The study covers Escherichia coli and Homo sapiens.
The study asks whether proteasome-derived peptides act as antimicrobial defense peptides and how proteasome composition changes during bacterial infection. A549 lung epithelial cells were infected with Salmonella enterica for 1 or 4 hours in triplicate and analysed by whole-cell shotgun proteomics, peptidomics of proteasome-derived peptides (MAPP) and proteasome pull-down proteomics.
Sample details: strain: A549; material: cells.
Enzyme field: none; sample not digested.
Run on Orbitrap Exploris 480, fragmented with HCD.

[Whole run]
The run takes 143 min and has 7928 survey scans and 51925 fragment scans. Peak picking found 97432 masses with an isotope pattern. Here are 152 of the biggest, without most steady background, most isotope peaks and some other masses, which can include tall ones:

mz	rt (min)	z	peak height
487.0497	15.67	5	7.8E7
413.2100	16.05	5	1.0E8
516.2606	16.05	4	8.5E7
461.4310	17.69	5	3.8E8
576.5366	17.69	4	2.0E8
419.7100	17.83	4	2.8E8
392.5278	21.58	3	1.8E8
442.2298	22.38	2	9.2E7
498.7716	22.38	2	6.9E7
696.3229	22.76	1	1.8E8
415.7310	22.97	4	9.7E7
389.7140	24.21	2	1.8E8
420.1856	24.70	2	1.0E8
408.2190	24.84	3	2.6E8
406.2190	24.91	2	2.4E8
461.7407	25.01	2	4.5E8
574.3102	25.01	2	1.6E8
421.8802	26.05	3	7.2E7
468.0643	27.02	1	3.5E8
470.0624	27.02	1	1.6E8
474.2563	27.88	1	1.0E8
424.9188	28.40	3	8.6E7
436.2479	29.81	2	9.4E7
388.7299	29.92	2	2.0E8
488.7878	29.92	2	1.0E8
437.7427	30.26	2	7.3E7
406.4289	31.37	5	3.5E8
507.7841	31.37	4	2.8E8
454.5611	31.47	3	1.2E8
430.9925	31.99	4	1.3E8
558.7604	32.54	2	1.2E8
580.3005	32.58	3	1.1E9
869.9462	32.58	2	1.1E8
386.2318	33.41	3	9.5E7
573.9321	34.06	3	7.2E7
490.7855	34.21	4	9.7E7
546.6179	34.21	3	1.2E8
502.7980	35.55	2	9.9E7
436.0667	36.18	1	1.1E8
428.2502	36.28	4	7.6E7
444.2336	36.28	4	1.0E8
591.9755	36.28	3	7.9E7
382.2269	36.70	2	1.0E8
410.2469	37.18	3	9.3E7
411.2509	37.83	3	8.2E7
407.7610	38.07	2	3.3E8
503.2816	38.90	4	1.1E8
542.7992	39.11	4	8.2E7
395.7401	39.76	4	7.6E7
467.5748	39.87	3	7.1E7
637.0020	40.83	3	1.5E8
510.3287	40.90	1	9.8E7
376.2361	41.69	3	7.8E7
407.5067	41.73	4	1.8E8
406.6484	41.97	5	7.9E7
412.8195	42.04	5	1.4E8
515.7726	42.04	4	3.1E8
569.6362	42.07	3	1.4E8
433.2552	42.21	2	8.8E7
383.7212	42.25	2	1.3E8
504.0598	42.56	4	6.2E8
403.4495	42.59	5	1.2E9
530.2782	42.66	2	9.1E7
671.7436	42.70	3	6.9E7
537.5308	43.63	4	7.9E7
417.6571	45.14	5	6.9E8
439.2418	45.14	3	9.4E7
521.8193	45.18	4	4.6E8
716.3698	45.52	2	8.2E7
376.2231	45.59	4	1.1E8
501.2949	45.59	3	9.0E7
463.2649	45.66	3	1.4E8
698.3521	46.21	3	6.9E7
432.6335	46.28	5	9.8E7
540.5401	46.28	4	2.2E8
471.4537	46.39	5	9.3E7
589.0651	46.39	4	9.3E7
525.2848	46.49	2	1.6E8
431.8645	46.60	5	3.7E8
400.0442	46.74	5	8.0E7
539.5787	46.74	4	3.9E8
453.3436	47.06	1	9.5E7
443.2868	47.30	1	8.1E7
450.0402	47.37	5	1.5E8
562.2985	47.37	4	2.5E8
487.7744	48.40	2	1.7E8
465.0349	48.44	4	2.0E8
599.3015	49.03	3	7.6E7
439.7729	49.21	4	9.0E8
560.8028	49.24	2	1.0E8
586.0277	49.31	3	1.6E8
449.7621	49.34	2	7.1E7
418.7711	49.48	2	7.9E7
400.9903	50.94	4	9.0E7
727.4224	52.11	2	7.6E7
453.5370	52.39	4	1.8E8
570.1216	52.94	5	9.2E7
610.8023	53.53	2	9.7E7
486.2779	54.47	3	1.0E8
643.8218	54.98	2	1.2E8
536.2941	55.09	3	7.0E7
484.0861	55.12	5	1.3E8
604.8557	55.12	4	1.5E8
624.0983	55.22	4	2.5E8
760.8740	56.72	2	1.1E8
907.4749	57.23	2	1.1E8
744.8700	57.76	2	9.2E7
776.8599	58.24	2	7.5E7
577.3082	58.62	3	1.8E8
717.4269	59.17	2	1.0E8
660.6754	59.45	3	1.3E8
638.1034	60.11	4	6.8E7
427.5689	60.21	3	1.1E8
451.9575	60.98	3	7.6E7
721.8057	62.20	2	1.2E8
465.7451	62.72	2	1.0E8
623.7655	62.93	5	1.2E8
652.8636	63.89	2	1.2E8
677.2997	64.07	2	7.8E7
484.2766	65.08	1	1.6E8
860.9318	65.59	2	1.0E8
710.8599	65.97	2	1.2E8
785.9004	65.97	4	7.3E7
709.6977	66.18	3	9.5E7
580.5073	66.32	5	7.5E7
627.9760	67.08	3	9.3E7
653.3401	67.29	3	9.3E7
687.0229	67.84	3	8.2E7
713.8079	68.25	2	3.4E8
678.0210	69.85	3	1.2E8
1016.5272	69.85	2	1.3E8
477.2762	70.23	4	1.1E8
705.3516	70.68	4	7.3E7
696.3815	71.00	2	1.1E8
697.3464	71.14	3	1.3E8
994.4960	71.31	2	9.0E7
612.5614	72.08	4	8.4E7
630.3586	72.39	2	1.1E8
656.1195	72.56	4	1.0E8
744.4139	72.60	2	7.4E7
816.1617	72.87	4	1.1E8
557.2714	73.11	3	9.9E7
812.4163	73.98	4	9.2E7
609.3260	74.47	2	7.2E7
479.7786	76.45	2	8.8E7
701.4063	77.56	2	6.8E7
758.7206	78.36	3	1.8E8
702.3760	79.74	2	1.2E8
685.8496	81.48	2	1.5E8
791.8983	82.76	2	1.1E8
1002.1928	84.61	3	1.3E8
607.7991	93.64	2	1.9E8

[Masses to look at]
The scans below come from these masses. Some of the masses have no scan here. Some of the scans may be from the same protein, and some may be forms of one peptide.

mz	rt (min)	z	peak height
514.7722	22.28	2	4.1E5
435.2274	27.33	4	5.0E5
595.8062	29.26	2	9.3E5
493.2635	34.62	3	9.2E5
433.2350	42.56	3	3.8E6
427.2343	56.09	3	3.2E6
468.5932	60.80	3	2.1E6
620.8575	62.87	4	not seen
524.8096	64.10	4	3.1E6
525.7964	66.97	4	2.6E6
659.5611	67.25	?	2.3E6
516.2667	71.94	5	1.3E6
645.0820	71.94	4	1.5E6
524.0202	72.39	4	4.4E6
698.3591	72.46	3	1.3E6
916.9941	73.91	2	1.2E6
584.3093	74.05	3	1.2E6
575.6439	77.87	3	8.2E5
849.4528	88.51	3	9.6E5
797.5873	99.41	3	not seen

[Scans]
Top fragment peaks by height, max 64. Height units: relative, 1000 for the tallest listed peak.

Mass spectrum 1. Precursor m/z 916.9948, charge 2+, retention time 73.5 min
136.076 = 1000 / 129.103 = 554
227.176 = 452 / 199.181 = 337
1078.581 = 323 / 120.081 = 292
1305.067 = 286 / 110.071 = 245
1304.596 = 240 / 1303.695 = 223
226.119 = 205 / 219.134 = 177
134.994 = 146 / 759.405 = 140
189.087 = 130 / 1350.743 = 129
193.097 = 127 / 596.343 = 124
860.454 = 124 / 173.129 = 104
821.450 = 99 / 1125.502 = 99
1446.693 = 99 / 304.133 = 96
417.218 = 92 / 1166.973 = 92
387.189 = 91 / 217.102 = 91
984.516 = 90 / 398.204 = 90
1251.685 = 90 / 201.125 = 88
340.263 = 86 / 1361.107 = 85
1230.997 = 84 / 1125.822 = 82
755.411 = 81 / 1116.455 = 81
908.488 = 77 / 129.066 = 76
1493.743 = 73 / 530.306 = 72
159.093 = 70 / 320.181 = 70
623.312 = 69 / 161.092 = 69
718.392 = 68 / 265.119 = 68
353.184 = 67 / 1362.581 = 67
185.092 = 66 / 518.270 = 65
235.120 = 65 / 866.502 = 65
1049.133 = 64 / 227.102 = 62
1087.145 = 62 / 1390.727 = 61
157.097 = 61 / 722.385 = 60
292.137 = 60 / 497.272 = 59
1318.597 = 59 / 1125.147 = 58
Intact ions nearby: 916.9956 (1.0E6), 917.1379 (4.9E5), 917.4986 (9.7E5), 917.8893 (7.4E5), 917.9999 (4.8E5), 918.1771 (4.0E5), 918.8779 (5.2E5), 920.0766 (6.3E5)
Marked peaks: 219.134 = y_2; 320.181 = y_3; 866.502 = y_8; 1078.581 = y_10; 1303.695 = y_12; 1390.727 = y_13; 1493.743 = y_14; 860.454 = y_16^2+; 227.176 = b_2; 340.263 = b_3; 530.306 = b_5; 755.411 = b_7; 1251.685 = b_12; 1350.743 = b_13; 201.125 = y_2-H2O; 199.181 = a_2; 908.488 = precursor-NH3^2+; 157.097 = internal SP-CO; 161.092 = internal TS-CO; 185.092 = internal SP; 189.087 = internal TS; 217.102 = internal LC; 226.119 = internal PQ; 265.119 = internal YT; 304.133 = internal LCS; 398.204 = internal PDGK; 417.218 = internal LLCS; 497.272 = internal PDGKV; 596.343 = internal PDGKVV; 136.076 = immonium Y
Sequences that fit: {"LLLCSPQPDGKVVYTSL": "almost certain, 99%"}

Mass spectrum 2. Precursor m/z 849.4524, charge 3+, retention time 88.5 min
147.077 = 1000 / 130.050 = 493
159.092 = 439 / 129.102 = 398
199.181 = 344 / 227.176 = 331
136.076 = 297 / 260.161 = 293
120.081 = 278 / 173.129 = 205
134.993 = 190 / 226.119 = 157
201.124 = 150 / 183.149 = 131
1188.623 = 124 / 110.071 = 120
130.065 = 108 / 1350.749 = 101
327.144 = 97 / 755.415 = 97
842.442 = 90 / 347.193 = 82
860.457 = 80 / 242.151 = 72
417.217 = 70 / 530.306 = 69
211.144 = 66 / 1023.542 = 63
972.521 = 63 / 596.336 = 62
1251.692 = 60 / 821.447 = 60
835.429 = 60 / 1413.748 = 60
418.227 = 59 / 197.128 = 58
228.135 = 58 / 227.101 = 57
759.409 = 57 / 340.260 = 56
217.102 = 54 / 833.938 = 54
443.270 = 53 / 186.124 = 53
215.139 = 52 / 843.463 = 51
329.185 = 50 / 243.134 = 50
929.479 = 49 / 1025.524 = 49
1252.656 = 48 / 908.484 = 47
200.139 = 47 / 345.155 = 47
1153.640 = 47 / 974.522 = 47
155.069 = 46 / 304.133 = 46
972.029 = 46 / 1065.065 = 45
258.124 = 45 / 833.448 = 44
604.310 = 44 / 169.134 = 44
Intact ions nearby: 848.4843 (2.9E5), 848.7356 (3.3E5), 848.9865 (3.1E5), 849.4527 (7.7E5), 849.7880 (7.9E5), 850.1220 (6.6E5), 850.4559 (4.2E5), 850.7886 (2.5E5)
Compared with scan 1, this peptide measures about 713.36 Da heavier. The peaks in common include that scan's b_2, b_3, b_5, b_7, b_12 and b_13.
Marked peaks: 147.077 = y_1; 260.161 = y_2; 347.193 = y_3; 418.227 = y_4; 604.310 = y_5; 227.176 = b_2; 340.260 = b_3; 443.270 = b_4; 530.306 = b_5; 755.415 = b_7; 1251.692 = b_12; 1350.749 = b_13; 972.029 = b_18^2+; 1065.065 = b_19^2+; 130.050 = y_1-NH3; 242.151 = y_2-H2O; 243.134 = y_2-NH3; 329.185 = y_3-H2O; 842.442 = b_16-H2O^2+; 199.181 = a_2; 173.129 = internal SL-CO; 186.124 = internal GK; 201.124 = internal SL; 217.102 = internal LC; 226.119 = internal PQ; 258.124 = internal WA; 304.133 = internal LCS; 327.144 = internal WAS-H2O; 345.155 = internal WAS; 417.217 = internal LLCS; 136.076 = immonium Y; 159.092 = immonium W
Sequences that fit: {"LLLCSPQPDGKVVYTSLQWASLQ": "almost certain, 99%"}

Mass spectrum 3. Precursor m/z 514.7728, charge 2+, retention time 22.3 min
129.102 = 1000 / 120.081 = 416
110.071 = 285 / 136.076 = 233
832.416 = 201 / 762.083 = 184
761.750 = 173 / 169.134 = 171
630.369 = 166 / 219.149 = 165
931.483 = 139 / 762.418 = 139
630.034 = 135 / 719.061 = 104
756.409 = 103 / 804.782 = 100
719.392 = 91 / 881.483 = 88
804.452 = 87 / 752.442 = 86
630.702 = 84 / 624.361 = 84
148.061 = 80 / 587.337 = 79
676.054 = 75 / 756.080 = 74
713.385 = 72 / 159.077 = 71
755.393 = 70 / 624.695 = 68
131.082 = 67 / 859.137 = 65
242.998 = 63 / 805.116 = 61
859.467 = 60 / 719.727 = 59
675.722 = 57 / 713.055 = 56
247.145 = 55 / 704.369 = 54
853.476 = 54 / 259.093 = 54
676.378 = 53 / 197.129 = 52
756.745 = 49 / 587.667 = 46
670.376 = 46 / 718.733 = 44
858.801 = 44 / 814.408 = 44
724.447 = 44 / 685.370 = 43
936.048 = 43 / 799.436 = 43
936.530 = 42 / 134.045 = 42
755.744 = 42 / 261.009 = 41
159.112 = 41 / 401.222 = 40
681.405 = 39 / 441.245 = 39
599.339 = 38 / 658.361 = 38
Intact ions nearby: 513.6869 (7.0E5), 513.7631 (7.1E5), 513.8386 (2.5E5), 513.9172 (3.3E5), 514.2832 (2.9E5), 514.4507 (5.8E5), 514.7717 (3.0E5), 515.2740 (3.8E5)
Marked peaks: 148.061 = y_1; 832.416 = y_7; 931.483 = y_8; 197.129 = b_2; 681.405 = b_6; 752.442 = b_7; 881.483 = b_8; 441.245 = b_8^2+; 259.093 = y_2-H2O; 814.408 = y_7-H2O; 169.134 = a_2; 724.447 = a_7
Sequences that fit: {"PVQRISAEE": "highly likely, 95%"}

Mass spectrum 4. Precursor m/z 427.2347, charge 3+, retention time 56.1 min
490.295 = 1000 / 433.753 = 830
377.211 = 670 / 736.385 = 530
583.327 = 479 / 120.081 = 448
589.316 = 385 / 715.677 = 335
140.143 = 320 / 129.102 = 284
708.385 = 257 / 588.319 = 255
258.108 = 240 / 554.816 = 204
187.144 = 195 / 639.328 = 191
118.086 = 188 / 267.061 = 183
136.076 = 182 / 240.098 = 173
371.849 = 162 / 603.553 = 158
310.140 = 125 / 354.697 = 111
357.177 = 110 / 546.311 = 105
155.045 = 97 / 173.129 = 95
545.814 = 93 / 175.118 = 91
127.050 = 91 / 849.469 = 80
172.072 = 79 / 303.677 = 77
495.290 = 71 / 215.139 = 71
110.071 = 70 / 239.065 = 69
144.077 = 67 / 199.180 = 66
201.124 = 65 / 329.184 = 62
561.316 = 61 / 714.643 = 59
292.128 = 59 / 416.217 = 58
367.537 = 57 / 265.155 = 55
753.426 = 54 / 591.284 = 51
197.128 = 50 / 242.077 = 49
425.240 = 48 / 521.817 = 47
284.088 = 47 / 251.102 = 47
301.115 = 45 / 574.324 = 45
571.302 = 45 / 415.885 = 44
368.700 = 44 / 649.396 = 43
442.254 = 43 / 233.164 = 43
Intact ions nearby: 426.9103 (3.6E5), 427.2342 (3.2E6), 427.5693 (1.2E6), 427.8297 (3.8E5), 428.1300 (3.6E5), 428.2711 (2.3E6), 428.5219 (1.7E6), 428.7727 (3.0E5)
Marked peaks: 175.118 = y_1; 303.677 = y_4^2+; 377.211 = y_5^2+; 433.753 = y_6^2+; 490.295 = y_7^2+; 554.816 = y_8^2+; 583.327 = y_9^2+; 172.072 = b_2; 301.115 = b_3; 442.254 = y_3-NH3; 589.316 = y_4-NH3; 736.385 = y_5-NH3; 368.700 = y_5-NH3^2+; 849.469 = y_6-NH3; 425.240 = y_6-NH3^2+; 545.814 = y_8-H2O^2+; 574.324 = y_9-H2O^2+; 155.045 = b_2-NH3; 284.088 = b_3-NH3; 144.077 = a_2; 120.081 = immonium F; 546.311 = y_8-H2O^2+ iso1
Sequences that fit: {"NGELLFFRQR": "almost certain, 99%"}

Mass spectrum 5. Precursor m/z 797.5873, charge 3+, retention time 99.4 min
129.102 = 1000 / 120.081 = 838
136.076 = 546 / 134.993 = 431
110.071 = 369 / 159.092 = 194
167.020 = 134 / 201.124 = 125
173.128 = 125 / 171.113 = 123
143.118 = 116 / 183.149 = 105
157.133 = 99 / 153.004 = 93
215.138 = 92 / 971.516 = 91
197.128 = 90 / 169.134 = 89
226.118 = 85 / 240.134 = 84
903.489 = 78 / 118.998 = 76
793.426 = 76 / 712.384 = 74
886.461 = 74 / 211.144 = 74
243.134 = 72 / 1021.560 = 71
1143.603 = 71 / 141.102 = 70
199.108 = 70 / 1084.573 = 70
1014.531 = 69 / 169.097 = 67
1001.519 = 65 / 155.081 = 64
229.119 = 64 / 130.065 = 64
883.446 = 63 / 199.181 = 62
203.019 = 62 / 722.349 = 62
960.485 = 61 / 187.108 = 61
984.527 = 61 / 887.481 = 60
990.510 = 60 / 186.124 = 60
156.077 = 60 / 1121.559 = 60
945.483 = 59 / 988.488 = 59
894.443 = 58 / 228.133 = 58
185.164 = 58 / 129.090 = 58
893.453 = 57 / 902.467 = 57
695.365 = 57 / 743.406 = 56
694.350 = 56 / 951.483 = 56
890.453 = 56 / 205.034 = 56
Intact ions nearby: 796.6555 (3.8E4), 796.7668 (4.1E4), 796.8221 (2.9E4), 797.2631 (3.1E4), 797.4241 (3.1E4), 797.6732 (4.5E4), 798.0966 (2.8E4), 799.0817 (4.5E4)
Marked peaks: -
Sequences that fit: none found

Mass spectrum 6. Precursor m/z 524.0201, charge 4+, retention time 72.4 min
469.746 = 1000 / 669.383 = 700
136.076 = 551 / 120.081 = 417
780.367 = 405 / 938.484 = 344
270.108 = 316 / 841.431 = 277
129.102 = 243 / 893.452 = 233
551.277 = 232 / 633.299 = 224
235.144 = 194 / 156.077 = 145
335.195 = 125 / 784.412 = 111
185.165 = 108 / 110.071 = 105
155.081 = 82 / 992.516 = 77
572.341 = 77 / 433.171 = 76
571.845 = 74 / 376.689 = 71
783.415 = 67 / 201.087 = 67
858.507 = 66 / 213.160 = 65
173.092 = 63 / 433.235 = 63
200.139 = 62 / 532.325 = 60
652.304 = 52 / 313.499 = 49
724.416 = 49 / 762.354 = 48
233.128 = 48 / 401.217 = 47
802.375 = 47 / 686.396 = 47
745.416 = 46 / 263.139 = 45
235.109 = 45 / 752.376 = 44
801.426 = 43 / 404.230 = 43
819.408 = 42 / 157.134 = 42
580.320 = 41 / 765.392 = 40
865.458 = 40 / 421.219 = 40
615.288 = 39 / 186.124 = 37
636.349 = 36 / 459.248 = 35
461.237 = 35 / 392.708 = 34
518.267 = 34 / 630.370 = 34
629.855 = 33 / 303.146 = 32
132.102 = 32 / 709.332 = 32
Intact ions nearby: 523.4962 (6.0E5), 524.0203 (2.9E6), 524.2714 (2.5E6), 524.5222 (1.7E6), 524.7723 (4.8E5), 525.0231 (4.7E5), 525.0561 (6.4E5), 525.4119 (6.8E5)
Marked peaks: 156.077 = y_1; 303.146 = y_2; 459.248 = y_3; 669.383 = y_5; 335.195 = y_5^2+; 784.412 = y_6; 392.708 = y_6^2+; 841.431 = y_7; 421.219 = y_7^2+; 938.484 = y_8; 469.746 = y_8^2+; 313.499 = y_8^3+; 551.277 = y_9^2+; 404.230 = b_4; 518.267 = b_6; 633.299 = b_7; 780.367 = b_8; 893.452 = b_9; 992.516 = b_10; 461.237 = y_8-NH3^2+; 120.081 = b_3-H2O^2+; 615.288 = b_7-H2O; 762.354 = b_8-H2O; 752.376 = a_8; 865.458 = a_9; 155.081 = internal PG; 185.165 = internal LV-CO; 186.124 = internal GK; 213.160 = internal LV; 235.144 = internal VY-CO; 263.139 = internal VY; 270.108 = internal PGD; 433.171 = internal YPGD; 636.349 = internal PGDPLR; 110.071 = immonium H; 136.076 = immonium Y
Sequences that fit: {"AGKFGGDFLVYPGDPLRFH": "almost certain, 99%"}

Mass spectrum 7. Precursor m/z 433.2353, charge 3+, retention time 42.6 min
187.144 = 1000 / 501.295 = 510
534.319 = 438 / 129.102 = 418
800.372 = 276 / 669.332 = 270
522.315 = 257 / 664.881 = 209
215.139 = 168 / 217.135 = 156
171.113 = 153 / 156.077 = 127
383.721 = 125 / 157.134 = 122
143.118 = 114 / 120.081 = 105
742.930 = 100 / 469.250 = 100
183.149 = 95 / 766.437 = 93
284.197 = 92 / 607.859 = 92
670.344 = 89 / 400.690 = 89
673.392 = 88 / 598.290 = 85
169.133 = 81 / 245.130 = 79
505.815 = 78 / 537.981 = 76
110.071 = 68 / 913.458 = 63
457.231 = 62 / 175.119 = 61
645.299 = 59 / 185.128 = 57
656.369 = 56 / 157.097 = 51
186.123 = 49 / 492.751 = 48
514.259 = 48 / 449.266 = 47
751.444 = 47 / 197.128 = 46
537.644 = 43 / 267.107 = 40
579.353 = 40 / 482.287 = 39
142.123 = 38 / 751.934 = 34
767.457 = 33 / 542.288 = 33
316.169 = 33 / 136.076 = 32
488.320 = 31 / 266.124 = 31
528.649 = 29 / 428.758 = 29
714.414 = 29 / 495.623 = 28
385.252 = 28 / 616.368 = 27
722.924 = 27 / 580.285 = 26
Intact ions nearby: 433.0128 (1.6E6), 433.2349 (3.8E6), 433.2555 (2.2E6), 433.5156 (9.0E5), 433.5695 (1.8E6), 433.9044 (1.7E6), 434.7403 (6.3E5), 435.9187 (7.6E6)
Marked peaks: 156.077 = y_1; 469.250 = y_4; 598.290 = y_5; 669.332 = y_6; 800.372 = y_7; 400.690 = y_7^2+; 913.458 = y_8; 457.231 = y_8^2+; 492.751 = y_9^2+; 542.288 = y_10^2+; 215.139 = b_2; 266.124 = y_2-H2O; 267.107 = y_2-NH3; 580.285 = y_5-H2O; 197.128 = b_2-H2O; 187.144 = a_2; 284.197 = internal IVA; 316.169 = internal AIM; 110.071 = immonium H
Sequences that fit: {"TIVAIMAEGKQH": "almost certain, 99%"}

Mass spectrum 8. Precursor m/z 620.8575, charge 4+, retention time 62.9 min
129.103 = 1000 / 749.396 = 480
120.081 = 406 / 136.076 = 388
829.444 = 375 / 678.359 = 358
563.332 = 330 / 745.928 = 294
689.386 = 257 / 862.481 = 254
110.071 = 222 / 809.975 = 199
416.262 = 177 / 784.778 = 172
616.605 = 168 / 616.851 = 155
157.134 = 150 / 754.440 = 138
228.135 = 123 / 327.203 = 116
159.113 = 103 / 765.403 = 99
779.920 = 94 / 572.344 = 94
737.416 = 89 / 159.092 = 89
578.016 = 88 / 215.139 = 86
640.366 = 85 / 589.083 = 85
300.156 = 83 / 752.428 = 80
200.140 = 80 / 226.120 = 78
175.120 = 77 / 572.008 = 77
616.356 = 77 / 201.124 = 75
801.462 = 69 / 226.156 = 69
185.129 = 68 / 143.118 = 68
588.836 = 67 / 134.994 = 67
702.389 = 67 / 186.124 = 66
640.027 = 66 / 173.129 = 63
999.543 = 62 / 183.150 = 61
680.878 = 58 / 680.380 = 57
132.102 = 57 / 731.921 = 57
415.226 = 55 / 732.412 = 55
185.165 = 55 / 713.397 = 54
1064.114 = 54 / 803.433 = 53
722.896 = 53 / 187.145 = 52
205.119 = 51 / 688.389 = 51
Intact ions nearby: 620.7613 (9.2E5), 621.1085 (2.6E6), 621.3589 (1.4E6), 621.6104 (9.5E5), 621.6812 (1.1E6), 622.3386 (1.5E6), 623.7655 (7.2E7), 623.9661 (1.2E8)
Marked peaks: 175.120 = y_1; 416.262 = y_4; 563.332 = y_5; 678.359 = y_6; 749.396 = y_7; 862.481 = y_8; 616.851 = y_11^2+; 702.389 = y_13^2+; 1064.114 = y_19^2+; 752.428 = y_20^3+; 784.778 = y_21^3+; 588.836 = y_21^4+; 226.156 = b_2; 689.386 = b_12^2+; 745.928 = b_13^2+; 809.975 = b_14^2+; 578.016 = b_15^3+; 226.120 = b_4-NH3^2+; 680.380 = b_12-H2O^2+; 680.878 = b_12-NH3^2+; 737.416 = b_13-NH3^2+; 801.462 = b_14-NH3^2+; 616.356 = precursor-H2O^4+; 616.605 = precursor-NH3^4+; 157.134 = internal LA-CO; 185.129 = internal LA; 200.140 = internal NL-CO; 228.135 = internal NL; 300.156 = internal GEL; 120.081 = immonium F; 589.083 = y_21^4+ iso1
Sequences that fit: {"KPQNLLINRNGELKLADFGLAR": "almost certain, 99%"}

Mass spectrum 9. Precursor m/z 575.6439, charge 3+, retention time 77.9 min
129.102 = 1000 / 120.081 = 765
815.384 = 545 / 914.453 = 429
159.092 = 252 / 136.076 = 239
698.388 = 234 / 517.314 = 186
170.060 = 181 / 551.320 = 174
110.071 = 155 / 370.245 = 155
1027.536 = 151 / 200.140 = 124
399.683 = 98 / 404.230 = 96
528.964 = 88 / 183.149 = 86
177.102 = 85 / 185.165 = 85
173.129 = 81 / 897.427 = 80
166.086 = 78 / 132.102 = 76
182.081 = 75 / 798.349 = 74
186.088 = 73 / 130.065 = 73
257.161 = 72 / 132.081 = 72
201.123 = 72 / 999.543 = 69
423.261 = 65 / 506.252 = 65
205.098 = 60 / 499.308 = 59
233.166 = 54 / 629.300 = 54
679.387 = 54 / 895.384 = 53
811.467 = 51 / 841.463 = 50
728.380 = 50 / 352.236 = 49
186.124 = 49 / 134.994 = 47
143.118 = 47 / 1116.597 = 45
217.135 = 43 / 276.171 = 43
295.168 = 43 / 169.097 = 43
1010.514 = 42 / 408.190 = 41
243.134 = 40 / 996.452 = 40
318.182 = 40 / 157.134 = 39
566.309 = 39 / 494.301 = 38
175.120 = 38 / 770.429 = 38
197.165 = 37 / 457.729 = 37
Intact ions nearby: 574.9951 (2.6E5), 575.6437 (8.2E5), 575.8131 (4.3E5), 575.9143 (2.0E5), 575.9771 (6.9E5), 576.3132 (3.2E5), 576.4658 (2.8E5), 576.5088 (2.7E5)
Marked peaks: 182.081 = y_1; 295.168 = y_2; 423.261 = y_3; 494.301 = y_4; 551.320 = y_5; 698.388 = y_6; 811.467 = y_7; 506.252 = b_3; 815.384 = b_6; 914.453 = b_7; 457.729 = b_7^2+; 1027.536 = b_8; 679.387 = y_12-H2O^2+; 399.683 = b_6-NH3^2+; 897.427 = b_7-NH3; 1010.514 = b_8-NH3; 999.543 = a_8; 177.102 = internal FG-CO; 200.140 = internal AK; 205.098 = internal FG; 257.161 = internal GAK; 318.182 = internal LFG; 370.245 = internal GAKL; 404.230 = internal FGAK; 120.081 = immonium F; 136.076 = immonium Y; 159.092 = immonium W
Sequences that fit: {"WYRPPDVLFGAKLY": "almost certain, 99%"}

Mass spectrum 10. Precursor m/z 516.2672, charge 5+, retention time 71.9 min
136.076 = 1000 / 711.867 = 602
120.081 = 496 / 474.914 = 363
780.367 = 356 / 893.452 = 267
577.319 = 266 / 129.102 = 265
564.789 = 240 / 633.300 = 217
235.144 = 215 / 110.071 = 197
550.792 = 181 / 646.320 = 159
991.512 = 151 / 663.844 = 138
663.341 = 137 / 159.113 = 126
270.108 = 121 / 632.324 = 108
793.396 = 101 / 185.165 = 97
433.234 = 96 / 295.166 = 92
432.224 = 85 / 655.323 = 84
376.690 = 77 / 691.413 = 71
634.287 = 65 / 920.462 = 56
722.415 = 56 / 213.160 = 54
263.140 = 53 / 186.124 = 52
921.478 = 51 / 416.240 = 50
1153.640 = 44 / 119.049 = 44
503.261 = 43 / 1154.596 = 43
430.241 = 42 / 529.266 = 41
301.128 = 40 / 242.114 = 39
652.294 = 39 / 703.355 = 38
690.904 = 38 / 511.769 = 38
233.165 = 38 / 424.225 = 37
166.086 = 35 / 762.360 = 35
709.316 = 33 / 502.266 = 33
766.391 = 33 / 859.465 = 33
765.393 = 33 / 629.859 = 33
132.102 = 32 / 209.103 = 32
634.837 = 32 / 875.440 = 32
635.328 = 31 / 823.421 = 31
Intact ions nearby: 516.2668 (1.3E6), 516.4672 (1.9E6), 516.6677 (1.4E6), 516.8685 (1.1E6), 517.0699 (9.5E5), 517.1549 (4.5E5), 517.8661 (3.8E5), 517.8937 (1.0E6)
Relative to scan 6, the neutral mass is about 484.25 Da heavier. Shared peaks include scan 6's b_7, b_8 and b_9. Shifted by that mass, divided by the ion's charge: that scan's y_5^2+ to 577.319 (y_9^2+ here), y_6^2+ to 634.837 (y_10^2+ here), y_7^2+ to 663.341 (y_11^2+ here), y_8^2+ to 711.867 (y_12^2+ here), y_8^3+ to 474.914 (y_12^3+ here).
Marked peaks: 132.102 = y_1; 295.166 = y_2; 432.224 = y_3; 503.261 = y_4; 577.319 = y_9^2+; 634.837 = y_10^2+; 663.341 = y_11^2+; 711.867 = y_12^2+; 474.914 = y_12^3+; 793.396 = y_13^2+; 529.266 = y_13^3+; 633.300 = b_7; 780.367 = b_8; 893.452 = b_9; 703.355 = y_12-NH3^2+; 120.081 = b_3-H2O^2+; 762.360 = b_8-H2O; 875.440 = b_9-H2O; 185.165 = internal LV-CO; 186.124 = internal GK; 209.103 = internal HA; 213.160 = internal LV; 235.144 = internal VY-CO; 263.140 = internal VY; 270.108 = internal PGD; 301.128 = internal HY; 722.415 = internal PLRFHA; 110.071 = immonium H; 136.076 = immonium Y; 663.844 = y_11^2+ iso1
Sequences that fit: {"AGKFGGDFLVYPGDPLRFHAHYI": "almost certain, 99%"}

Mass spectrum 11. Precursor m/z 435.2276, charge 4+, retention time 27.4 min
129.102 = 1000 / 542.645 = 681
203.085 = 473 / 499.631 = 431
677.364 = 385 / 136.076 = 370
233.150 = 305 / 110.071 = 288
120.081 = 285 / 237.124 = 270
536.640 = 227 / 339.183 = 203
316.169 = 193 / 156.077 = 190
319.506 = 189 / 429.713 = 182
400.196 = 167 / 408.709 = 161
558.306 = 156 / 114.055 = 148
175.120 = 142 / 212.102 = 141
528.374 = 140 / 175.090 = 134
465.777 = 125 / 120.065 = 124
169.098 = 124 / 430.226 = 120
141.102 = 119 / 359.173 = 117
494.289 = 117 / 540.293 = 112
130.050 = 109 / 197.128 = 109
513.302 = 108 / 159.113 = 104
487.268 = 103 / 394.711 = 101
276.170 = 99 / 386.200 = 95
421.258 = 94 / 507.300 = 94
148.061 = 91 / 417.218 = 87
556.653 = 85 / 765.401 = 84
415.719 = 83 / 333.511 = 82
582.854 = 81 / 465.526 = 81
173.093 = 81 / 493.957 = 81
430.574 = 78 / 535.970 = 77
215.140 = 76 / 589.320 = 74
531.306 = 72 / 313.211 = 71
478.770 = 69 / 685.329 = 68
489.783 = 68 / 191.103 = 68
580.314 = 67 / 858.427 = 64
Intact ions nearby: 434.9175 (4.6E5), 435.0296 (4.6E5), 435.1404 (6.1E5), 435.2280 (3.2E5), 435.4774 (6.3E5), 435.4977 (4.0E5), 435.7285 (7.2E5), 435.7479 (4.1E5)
Marked peaks: -
Sequences that fit: unknown

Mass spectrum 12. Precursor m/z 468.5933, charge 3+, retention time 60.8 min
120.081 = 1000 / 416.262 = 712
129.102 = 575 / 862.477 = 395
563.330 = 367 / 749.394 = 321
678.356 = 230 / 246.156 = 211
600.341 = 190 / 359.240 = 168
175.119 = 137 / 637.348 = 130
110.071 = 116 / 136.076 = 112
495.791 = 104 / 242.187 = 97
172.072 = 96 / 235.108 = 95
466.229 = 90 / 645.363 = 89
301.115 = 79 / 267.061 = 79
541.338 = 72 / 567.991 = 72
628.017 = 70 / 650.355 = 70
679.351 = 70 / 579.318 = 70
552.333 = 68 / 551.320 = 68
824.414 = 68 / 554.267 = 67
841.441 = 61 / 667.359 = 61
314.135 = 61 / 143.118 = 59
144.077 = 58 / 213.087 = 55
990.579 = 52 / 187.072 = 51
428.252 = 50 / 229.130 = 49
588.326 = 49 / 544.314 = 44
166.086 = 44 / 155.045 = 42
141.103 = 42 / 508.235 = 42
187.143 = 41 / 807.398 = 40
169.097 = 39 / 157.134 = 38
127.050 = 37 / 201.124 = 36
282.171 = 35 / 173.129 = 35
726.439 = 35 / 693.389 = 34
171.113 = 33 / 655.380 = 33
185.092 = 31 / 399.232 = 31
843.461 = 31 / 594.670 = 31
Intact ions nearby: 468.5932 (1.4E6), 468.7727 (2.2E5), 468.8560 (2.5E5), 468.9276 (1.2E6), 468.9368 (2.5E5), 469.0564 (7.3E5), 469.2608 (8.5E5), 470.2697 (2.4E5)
Compared with scan 8, the neutral mass is about 1076.64 Da lighter. The peaks in common include scan 8's y_1, y_4, y_5, y_6, y_7 and y_8.
Marked peaks: 175.119 = y_1; 246.156 = y_2; 359.240 = y_3; 416.262 = y_4; 563.330 = y_5; 282.171 = y_5^2+; 678.356 = y_6; 749.394 = y_7; 862.477 = y_8; 990.579 = y_9; 495.791 = y_9^2+; 552.333 = y_10^2+; 645.363 = y_12^2+; 172.072 = b_2; 301.115 = b_3; 655.380 = b_6; 841.441 = b_8; 229.130 = y_2-NH3; 399.232 = y_4-NH3; 155.045 = b_2-NH3; 824.414 = b_8-NH3; 144.077 = a_2; 143.118 = internal GL-CO; 171.113 = internal GL; 187.072 = internal GE; 242.187 = internal LK; 428.252 = internal GELK; 120.081 = immonium F
Sequences that fit: {"NGELKLADFGLAR": "almost certain, 99%"}

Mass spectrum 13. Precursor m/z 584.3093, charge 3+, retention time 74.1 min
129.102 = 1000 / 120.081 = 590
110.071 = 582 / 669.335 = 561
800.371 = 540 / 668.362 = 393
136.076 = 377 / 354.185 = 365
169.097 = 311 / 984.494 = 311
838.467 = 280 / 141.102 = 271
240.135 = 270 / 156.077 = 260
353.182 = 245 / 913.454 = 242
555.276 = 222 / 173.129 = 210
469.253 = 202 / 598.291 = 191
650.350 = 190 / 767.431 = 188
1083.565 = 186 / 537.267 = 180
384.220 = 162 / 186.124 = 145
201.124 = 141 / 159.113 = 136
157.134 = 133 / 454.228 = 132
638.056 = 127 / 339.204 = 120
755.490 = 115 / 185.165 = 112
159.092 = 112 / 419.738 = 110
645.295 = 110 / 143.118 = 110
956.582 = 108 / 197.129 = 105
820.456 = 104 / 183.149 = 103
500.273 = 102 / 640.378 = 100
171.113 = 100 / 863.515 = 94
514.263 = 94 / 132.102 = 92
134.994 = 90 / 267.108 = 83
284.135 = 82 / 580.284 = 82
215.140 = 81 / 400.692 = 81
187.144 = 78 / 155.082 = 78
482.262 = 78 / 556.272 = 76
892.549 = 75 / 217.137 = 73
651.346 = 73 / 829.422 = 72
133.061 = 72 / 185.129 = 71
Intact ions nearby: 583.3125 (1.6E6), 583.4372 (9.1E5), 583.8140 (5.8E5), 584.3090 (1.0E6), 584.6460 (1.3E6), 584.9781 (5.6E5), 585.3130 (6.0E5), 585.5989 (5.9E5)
Against scan 7, this peptide measures about 453.22 Da heavier. The peaks in common include that scan's y_1, y_4, y_5, y_6, y_7, y_7^2+ and y_8. Shifted by that mass: that scan's b_2 to 668.362 (b_7 here).
Marked peaks: 156.077 = y_1; 284.135 = y_2; 469.253 = y_4; 598.291 = y_5; 669.335 = y_6; 800.371 = y_7; 400.692 = y_7^2+; 913.454 = y_8; 984.494 = y_9; 1083.565 = y_10; 169.097 = b_2; 240.135 = b_3; 339.204 = b_4; 454.228 = b_5; 555.276 = b_6; 668.362 = b_7; 767.431 = b_8; 838.467 = b_9; 267.108 = y_2-NH3; 580.284 = y_5-H2O; 537.267 = b_6-H2O; 650.350 = b_7-H2O; 820.456 = b_9-H2O; 141.102 = a_2; 143.118 = internal AV-CO; 157.134 = internal AI-CO; 171.113 = internal AV; 185.129 = internal AI; 186.124 = internal GK; 187.144 = internal TI-CO; 197.129 = internal TI-H2O; 215.140 = internal TI; 110.071 = immonium H
Sequences that fit: {"PAAVDTIVAIMAEGKQH": "almost certain, 99%"}

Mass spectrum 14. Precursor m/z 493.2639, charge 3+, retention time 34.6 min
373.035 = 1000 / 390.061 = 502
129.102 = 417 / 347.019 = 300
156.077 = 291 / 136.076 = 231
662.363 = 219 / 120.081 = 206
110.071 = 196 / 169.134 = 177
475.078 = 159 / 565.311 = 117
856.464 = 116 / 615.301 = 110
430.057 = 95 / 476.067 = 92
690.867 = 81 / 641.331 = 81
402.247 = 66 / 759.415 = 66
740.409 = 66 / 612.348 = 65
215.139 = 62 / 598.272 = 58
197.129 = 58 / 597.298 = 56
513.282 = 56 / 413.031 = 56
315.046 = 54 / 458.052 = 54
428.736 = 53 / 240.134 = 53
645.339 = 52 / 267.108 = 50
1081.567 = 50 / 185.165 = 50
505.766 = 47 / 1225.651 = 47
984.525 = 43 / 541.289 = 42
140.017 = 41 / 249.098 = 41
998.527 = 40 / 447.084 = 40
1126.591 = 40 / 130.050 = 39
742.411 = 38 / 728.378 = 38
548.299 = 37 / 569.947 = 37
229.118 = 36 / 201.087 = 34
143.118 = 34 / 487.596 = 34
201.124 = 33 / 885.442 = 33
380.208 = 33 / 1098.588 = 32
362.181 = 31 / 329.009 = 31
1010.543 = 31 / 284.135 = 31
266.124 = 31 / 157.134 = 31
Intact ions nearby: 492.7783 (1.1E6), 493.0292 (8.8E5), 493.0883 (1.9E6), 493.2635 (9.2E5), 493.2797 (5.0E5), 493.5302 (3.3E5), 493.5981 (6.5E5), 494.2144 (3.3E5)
Marked peaks: 156.077 = y_1; 284.135 = y_2; 597.298 = y_5; 641.331 = y_11^2+; 690.867 = y_12^2+; 197.129 = b_2; 505.766 = b_9^2+; 1081.567 = b_10; 541.289 = b_10^2+; 266.124 = y_2-H2O; 267.108 = y_2-NH3; 169.134 = a_2; 110.071 = immonium H
Sequences that fit: {"PVQRISAEEALQH": "almost certain, 99%"}

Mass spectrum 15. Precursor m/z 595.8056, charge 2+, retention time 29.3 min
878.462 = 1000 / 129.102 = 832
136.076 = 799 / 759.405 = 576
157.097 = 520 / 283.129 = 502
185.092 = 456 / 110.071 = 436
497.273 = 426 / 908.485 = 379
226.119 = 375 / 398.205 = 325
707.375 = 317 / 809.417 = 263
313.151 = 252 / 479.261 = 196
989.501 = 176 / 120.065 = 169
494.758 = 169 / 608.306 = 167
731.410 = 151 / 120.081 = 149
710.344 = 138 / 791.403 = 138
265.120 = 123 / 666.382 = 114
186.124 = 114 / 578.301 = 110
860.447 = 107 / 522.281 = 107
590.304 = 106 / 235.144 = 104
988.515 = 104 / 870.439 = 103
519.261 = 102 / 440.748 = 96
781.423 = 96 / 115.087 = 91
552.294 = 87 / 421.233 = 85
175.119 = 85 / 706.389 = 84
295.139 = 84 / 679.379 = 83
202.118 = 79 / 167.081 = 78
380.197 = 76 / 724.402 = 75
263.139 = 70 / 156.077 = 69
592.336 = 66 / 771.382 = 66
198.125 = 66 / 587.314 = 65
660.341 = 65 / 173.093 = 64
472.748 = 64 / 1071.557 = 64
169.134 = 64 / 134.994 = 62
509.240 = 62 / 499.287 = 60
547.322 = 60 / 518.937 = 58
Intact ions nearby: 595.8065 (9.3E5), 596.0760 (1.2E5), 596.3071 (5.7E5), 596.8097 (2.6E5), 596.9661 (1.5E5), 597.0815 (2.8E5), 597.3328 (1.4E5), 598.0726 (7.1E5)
Marked peaks: 120.065 = y_1; 283.129 = y_2; 666.382 = y_6; 878.462 = y_8; 552.294 = y_10^2+; 185.092 = b_2; 313.151 = b_3; 710.344 = b_7; 809.417 = b_8; 908.485 = b_9; 1071.557 = b_10; 265.120 = y_2-H2O; 592.336 = y_5-NH3; 860.447 = y_8-H2O; 988.515 = y_9-H2O; 989.501 = y_9-NH3; 494.758 = y_9-H2O^2+; 167.081 = b_2-H2O; 295.139 = b_3-H2O; 791.403 = b_8-H2O; 157.097 = a_2; 781.423 = a_8; 186.124 = internal GK; 198.125 = internal PQ-CO; 226.119 = internal PQ; 235.144 = internal VY-CO; 263.139 = internal VY; 398.205 = internal PDGK; 497.273 = internal PDGKV; 136.076 = immonium Y
Sequences that fit: {"SPQPDGKVVYT": "almost certain, 99%"}

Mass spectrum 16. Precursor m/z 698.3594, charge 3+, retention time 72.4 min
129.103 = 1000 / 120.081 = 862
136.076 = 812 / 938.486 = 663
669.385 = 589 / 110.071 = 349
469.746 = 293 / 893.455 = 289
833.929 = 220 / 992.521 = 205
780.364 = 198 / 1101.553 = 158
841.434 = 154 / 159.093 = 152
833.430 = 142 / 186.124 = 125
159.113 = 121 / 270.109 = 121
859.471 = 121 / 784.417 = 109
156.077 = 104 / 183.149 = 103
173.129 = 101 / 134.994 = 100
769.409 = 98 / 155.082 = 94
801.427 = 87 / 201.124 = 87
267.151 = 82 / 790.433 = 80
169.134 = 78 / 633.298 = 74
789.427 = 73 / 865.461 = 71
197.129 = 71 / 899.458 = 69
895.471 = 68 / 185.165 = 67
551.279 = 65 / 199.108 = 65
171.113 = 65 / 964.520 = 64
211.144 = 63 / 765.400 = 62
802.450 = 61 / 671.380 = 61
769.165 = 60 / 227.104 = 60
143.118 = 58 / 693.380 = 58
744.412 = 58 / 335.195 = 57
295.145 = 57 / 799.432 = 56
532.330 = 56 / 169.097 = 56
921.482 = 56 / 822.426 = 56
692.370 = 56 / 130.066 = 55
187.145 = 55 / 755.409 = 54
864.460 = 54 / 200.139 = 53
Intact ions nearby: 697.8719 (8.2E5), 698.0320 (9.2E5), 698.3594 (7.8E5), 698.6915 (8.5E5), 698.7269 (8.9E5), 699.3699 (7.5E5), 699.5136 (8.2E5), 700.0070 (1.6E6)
Same neutral mass as scan 6, in a different charge state and at about the same time. The peaks in common include that scan's y_1, y_5, y_5^2+, y_6, y_7, y_8, y_8^2+ and y_9^2+.
Marked peaks: 156.077 = y_1; 669.385 = y_5; 335.195 = y_5^2+; 784.417 = y_6; 841.434 = y_7; 938.486 = y_8; 469.746 = y_8^2+; 1101.553 = y_9; 551.279 = y_9^2+; 633.298 = b_7; 780.364 = b_8; 893.455 = b_9; 992.521 = b_10; 120.081 = b_3-H2O^2+; 865.461 = a_9; 155.082 = internal PG; 183.149 = internal PL-CO; 186.124 = internal GK; 211.144 = internal PL; 270.109 = internal PGD; 110.071 = immonium H; 136.076 = immonium Y
Sequences that fit: {"AGKFGGDFLVYPGDPLRFH": "almost certain, 99%"}

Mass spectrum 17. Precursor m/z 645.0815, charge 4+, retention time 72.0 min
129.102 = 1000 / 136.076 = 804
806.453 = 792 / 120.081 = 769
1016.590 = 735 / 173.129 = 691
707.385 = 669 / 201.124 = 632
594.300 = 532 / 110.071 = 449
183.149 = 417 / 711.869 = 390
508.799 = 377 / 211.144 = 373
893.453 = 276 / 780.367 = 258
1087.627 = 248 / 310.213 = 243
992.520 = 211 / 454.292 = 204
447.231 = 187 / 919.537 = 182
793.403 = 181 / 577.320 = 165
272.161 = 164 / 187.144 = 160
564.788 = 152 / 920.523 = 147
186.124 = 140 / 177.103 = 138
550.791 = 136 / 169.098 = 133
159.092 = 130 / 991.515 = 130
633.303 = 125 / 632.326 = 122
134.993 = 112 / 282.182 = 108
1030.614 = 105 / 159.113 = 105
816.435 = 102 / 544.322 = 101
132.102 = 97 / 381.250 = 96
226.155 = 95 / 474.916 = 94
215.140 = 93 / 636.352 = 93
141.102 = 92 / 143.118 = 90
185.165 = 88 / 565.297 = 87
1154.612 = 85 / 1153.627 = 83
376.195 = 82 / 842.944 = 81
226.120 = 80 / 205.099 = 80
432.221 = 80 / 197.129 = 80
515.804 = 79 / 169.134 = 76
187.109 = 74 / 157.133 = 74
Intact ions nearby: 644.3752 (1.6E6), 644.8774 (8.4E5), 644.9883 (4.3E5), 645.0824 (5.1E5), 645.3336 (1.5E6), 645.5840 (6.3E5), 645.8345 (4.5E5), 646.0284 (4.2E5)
The same neutral mass as scan 10, in a different charge state and at about the same time. Recurring here: that scan's b_8, b_9, y_1, y_3, y_9^2+, y_12^2+, y_12^3+ and y_13^2+.
Marked peaks: 132.102 = y_1; 432.221 = y_3; 1153.627 = y_9; 577.320 = y_9^2+; 711.869 = y_12^2+; 474.916 = y_12^3+; 793.403 = y_13^2+; 842.944 = y_14^2+; 633.303 = b_7; 780.367 = b_8; 893.453 = b_9; 447.231 = b_9^2+; 992.520 = b_10; 120.081 = b_3-H2O^2+; 636.352 = internal PGDPLR; 110.071 = immonium H; 136.076 = immonium Y
Sequences that fit: {"AGKFGGDFLVYPGDPLRFHAHYI": "highly likely, 90%"}

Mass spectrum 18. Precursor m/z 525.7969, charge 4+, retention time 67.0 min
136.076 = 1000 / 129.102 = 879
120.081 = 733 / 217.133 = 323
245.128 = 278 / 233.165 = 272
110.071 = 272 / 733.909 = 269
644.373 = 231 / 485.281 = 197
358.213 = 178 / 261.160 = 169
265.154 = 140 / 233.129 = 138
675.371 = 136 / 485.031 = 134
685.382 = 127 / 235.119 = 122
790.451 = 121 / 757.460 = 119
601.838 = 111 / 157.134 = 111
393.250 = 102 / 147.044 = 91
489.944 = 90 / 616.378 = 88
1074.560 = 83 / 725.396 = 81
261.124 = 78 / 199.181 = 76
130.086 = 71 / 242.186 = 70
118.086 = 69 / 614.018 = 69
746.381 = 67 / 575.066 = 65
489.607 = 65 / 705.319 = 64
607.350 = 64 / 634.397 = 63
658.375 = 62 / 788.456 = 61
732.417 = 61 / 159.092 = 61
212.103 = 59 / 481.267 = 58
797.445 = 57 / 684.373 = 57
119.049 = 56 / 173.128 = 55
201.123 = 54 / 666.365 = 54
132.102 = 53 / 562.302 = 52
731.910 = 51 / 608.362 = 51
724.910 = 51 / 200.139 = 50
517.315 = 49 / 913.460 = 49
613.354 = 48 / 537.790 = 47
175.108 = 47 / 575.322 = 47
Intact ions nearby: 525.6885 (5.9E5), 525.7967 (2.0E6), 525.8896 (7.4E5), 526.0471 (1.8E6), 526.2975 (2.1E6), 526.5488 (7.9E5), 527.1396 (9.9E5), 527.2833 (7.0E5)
Marked peaks: 118.086 = y_1; 265.154 = y_2; 393.250 = y_3; 634.397 = y_6; 685.382 = y_12^2+; 733.909 = y_13^2+; 790.451 = y_14^2+; 614.018 = y_16^3+; 485.031 = y_17^4+; 261.124 = b_2; 724.910 = y_13-H2O^2+; 725.396 = y_13-NH3^2+; 233.129 = a_2; 358.213 = internal PFI; 110.071 = immonium H; 120.081 = immonium F; 136.076 = immonium Y; 485.281 = y_17^4+ iso1
Sequences that fit: {"YPFILPHQQVDKGAIKFV": "highly likely, 90%"}

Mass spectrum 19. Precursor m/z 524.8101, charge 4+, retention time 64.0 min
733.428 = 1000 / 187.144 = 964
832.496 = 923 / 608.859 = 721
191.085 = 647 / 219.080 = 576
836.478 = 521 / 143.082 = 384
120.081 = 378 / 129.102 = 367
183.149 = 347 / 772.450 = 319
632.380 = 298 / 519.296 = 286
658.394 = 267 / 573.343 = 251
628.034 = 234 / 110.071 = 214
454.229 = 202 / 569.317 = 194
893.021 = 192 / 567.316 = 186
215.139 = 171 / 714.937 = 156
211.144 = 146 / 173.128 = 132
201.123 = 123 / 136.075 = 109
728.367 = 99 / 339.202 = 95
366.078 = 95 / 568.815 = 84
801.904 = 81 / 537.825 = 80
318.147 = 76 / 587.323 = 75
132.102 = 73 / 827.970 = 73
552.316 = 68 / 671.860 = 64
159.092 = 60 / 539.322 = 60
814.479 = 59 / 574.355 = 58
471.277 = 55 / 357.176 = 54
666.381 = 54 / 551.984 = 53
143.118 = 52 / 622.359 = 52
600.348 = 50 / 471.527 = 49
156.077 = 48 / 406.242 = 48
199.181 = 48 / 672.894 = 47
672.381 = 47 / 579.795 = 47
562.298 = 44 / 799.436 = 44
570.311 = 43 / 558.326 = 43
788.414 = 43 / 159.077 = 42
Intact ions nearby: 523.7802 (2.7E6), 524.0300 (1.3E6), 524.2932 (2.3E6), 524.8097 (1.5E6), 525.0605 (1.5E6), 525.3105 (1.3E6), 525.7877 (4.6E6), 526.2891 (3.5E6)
Marked peaks: 537.825 = y_10^2+; 573.343 = y_11^2+; 608.859 = y_12^2+; 406.242 = y_12^3+; 658.394 = y_13^2+; 714.937 = y_14^2+; 772.450 = y_15^2+; 836.478 = y_16^2+; 893.021 = y_17^2+; 628.034 = y_18^3+; 471.277 = y_18^4+; 215.139 = b_2; 600.348 = y_12-NH3^2+; 827.970 = y_16-NH3^2+; 187.144 = a_2; 339.202 = internal PLQ; 357.176 = internal LQD; 454.229 = internal PLQD; 567.316 = internal PLQDL; 666.381 = internal PLQDLV; 471.527 = y_18^4+ iso1
Sequences that fit: {"TIPLQDLVAAGRLGTSVRKT": "highly likely, 90%"}

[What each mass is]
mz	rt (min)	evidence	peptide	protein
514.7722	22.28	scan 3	PVQRISAEE	CDK5
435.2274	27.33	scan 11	unassigned	-
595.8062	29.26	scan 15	SPQPDGKVVYT	TSEN34
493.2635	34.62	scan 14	PVQRISAEEALQH	CDK5
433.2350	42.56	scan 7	TIVAIMAEGKQH	MCTS1
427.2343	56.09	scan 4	NGELLFFRQR	MCTS1
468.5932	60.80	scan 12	NGELKLADFGLAR	CDK5
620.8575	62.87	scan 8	KPQNLLINRNGELKLADFGLAR	CDK5
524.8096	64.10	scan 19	TIPLQDLVAAGRLGTSVRKT	TSEN34
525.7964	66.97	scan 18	YPFILPHQQVDKGAIKFV	MCTS1 (or a close relative)
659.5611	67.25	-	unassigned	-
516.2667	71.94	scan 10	AGKFGGDFLVYPGDPLRFHAHYI	TSEN34
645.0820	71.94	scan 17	AGKFGGDFLVYPGDPLRFHAHYI	TSEN34
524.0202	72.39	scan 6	AGKFGGDFLVYPGDPLRFH	TSEN34
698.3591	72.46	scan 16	AGKFGGDFLVYPGDPLRFH	TSEN34
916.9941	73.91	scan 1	LLLCSPQPDGKVVYTSL	TSEN34
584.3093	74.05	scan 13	PAAVDTIVAIMAEGKQH	MCTS1
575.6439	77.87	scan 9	WYRPPDVLFGAKLY	CDK5
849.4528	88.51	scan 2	LLLCSPQPDGKVVYTSLQWASLQ	TSEN34
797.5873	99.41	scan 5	unassigned	-

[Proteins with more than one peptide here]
- Scans 1, 2, 6, 10, 15, 16, 17 and 19: 6 peptides of tRNA-splicing endonuclease subunit Sen34 (TSEN34, Q9BSV6). These scans cover residues 237-259 and 268-310 of its 310 residues.
- Scans 3, 8, 9, 12 and 14: 5 peptides of Cyclin-dependent kinase 5 (CDK5, Q00535). These scans cover residues 128-149, 166-179 and 271-283 of its 292 residues.
- Scans 4, 7, 13 and 18: 4 peptides of Malignant T-cell-amplified sequence 1 (MCTS1, Q9ULC4). These scans cover residues 65-74, 88-105 and 125-141 of its 181 residues. 1 of the peptides could also come from a close relative.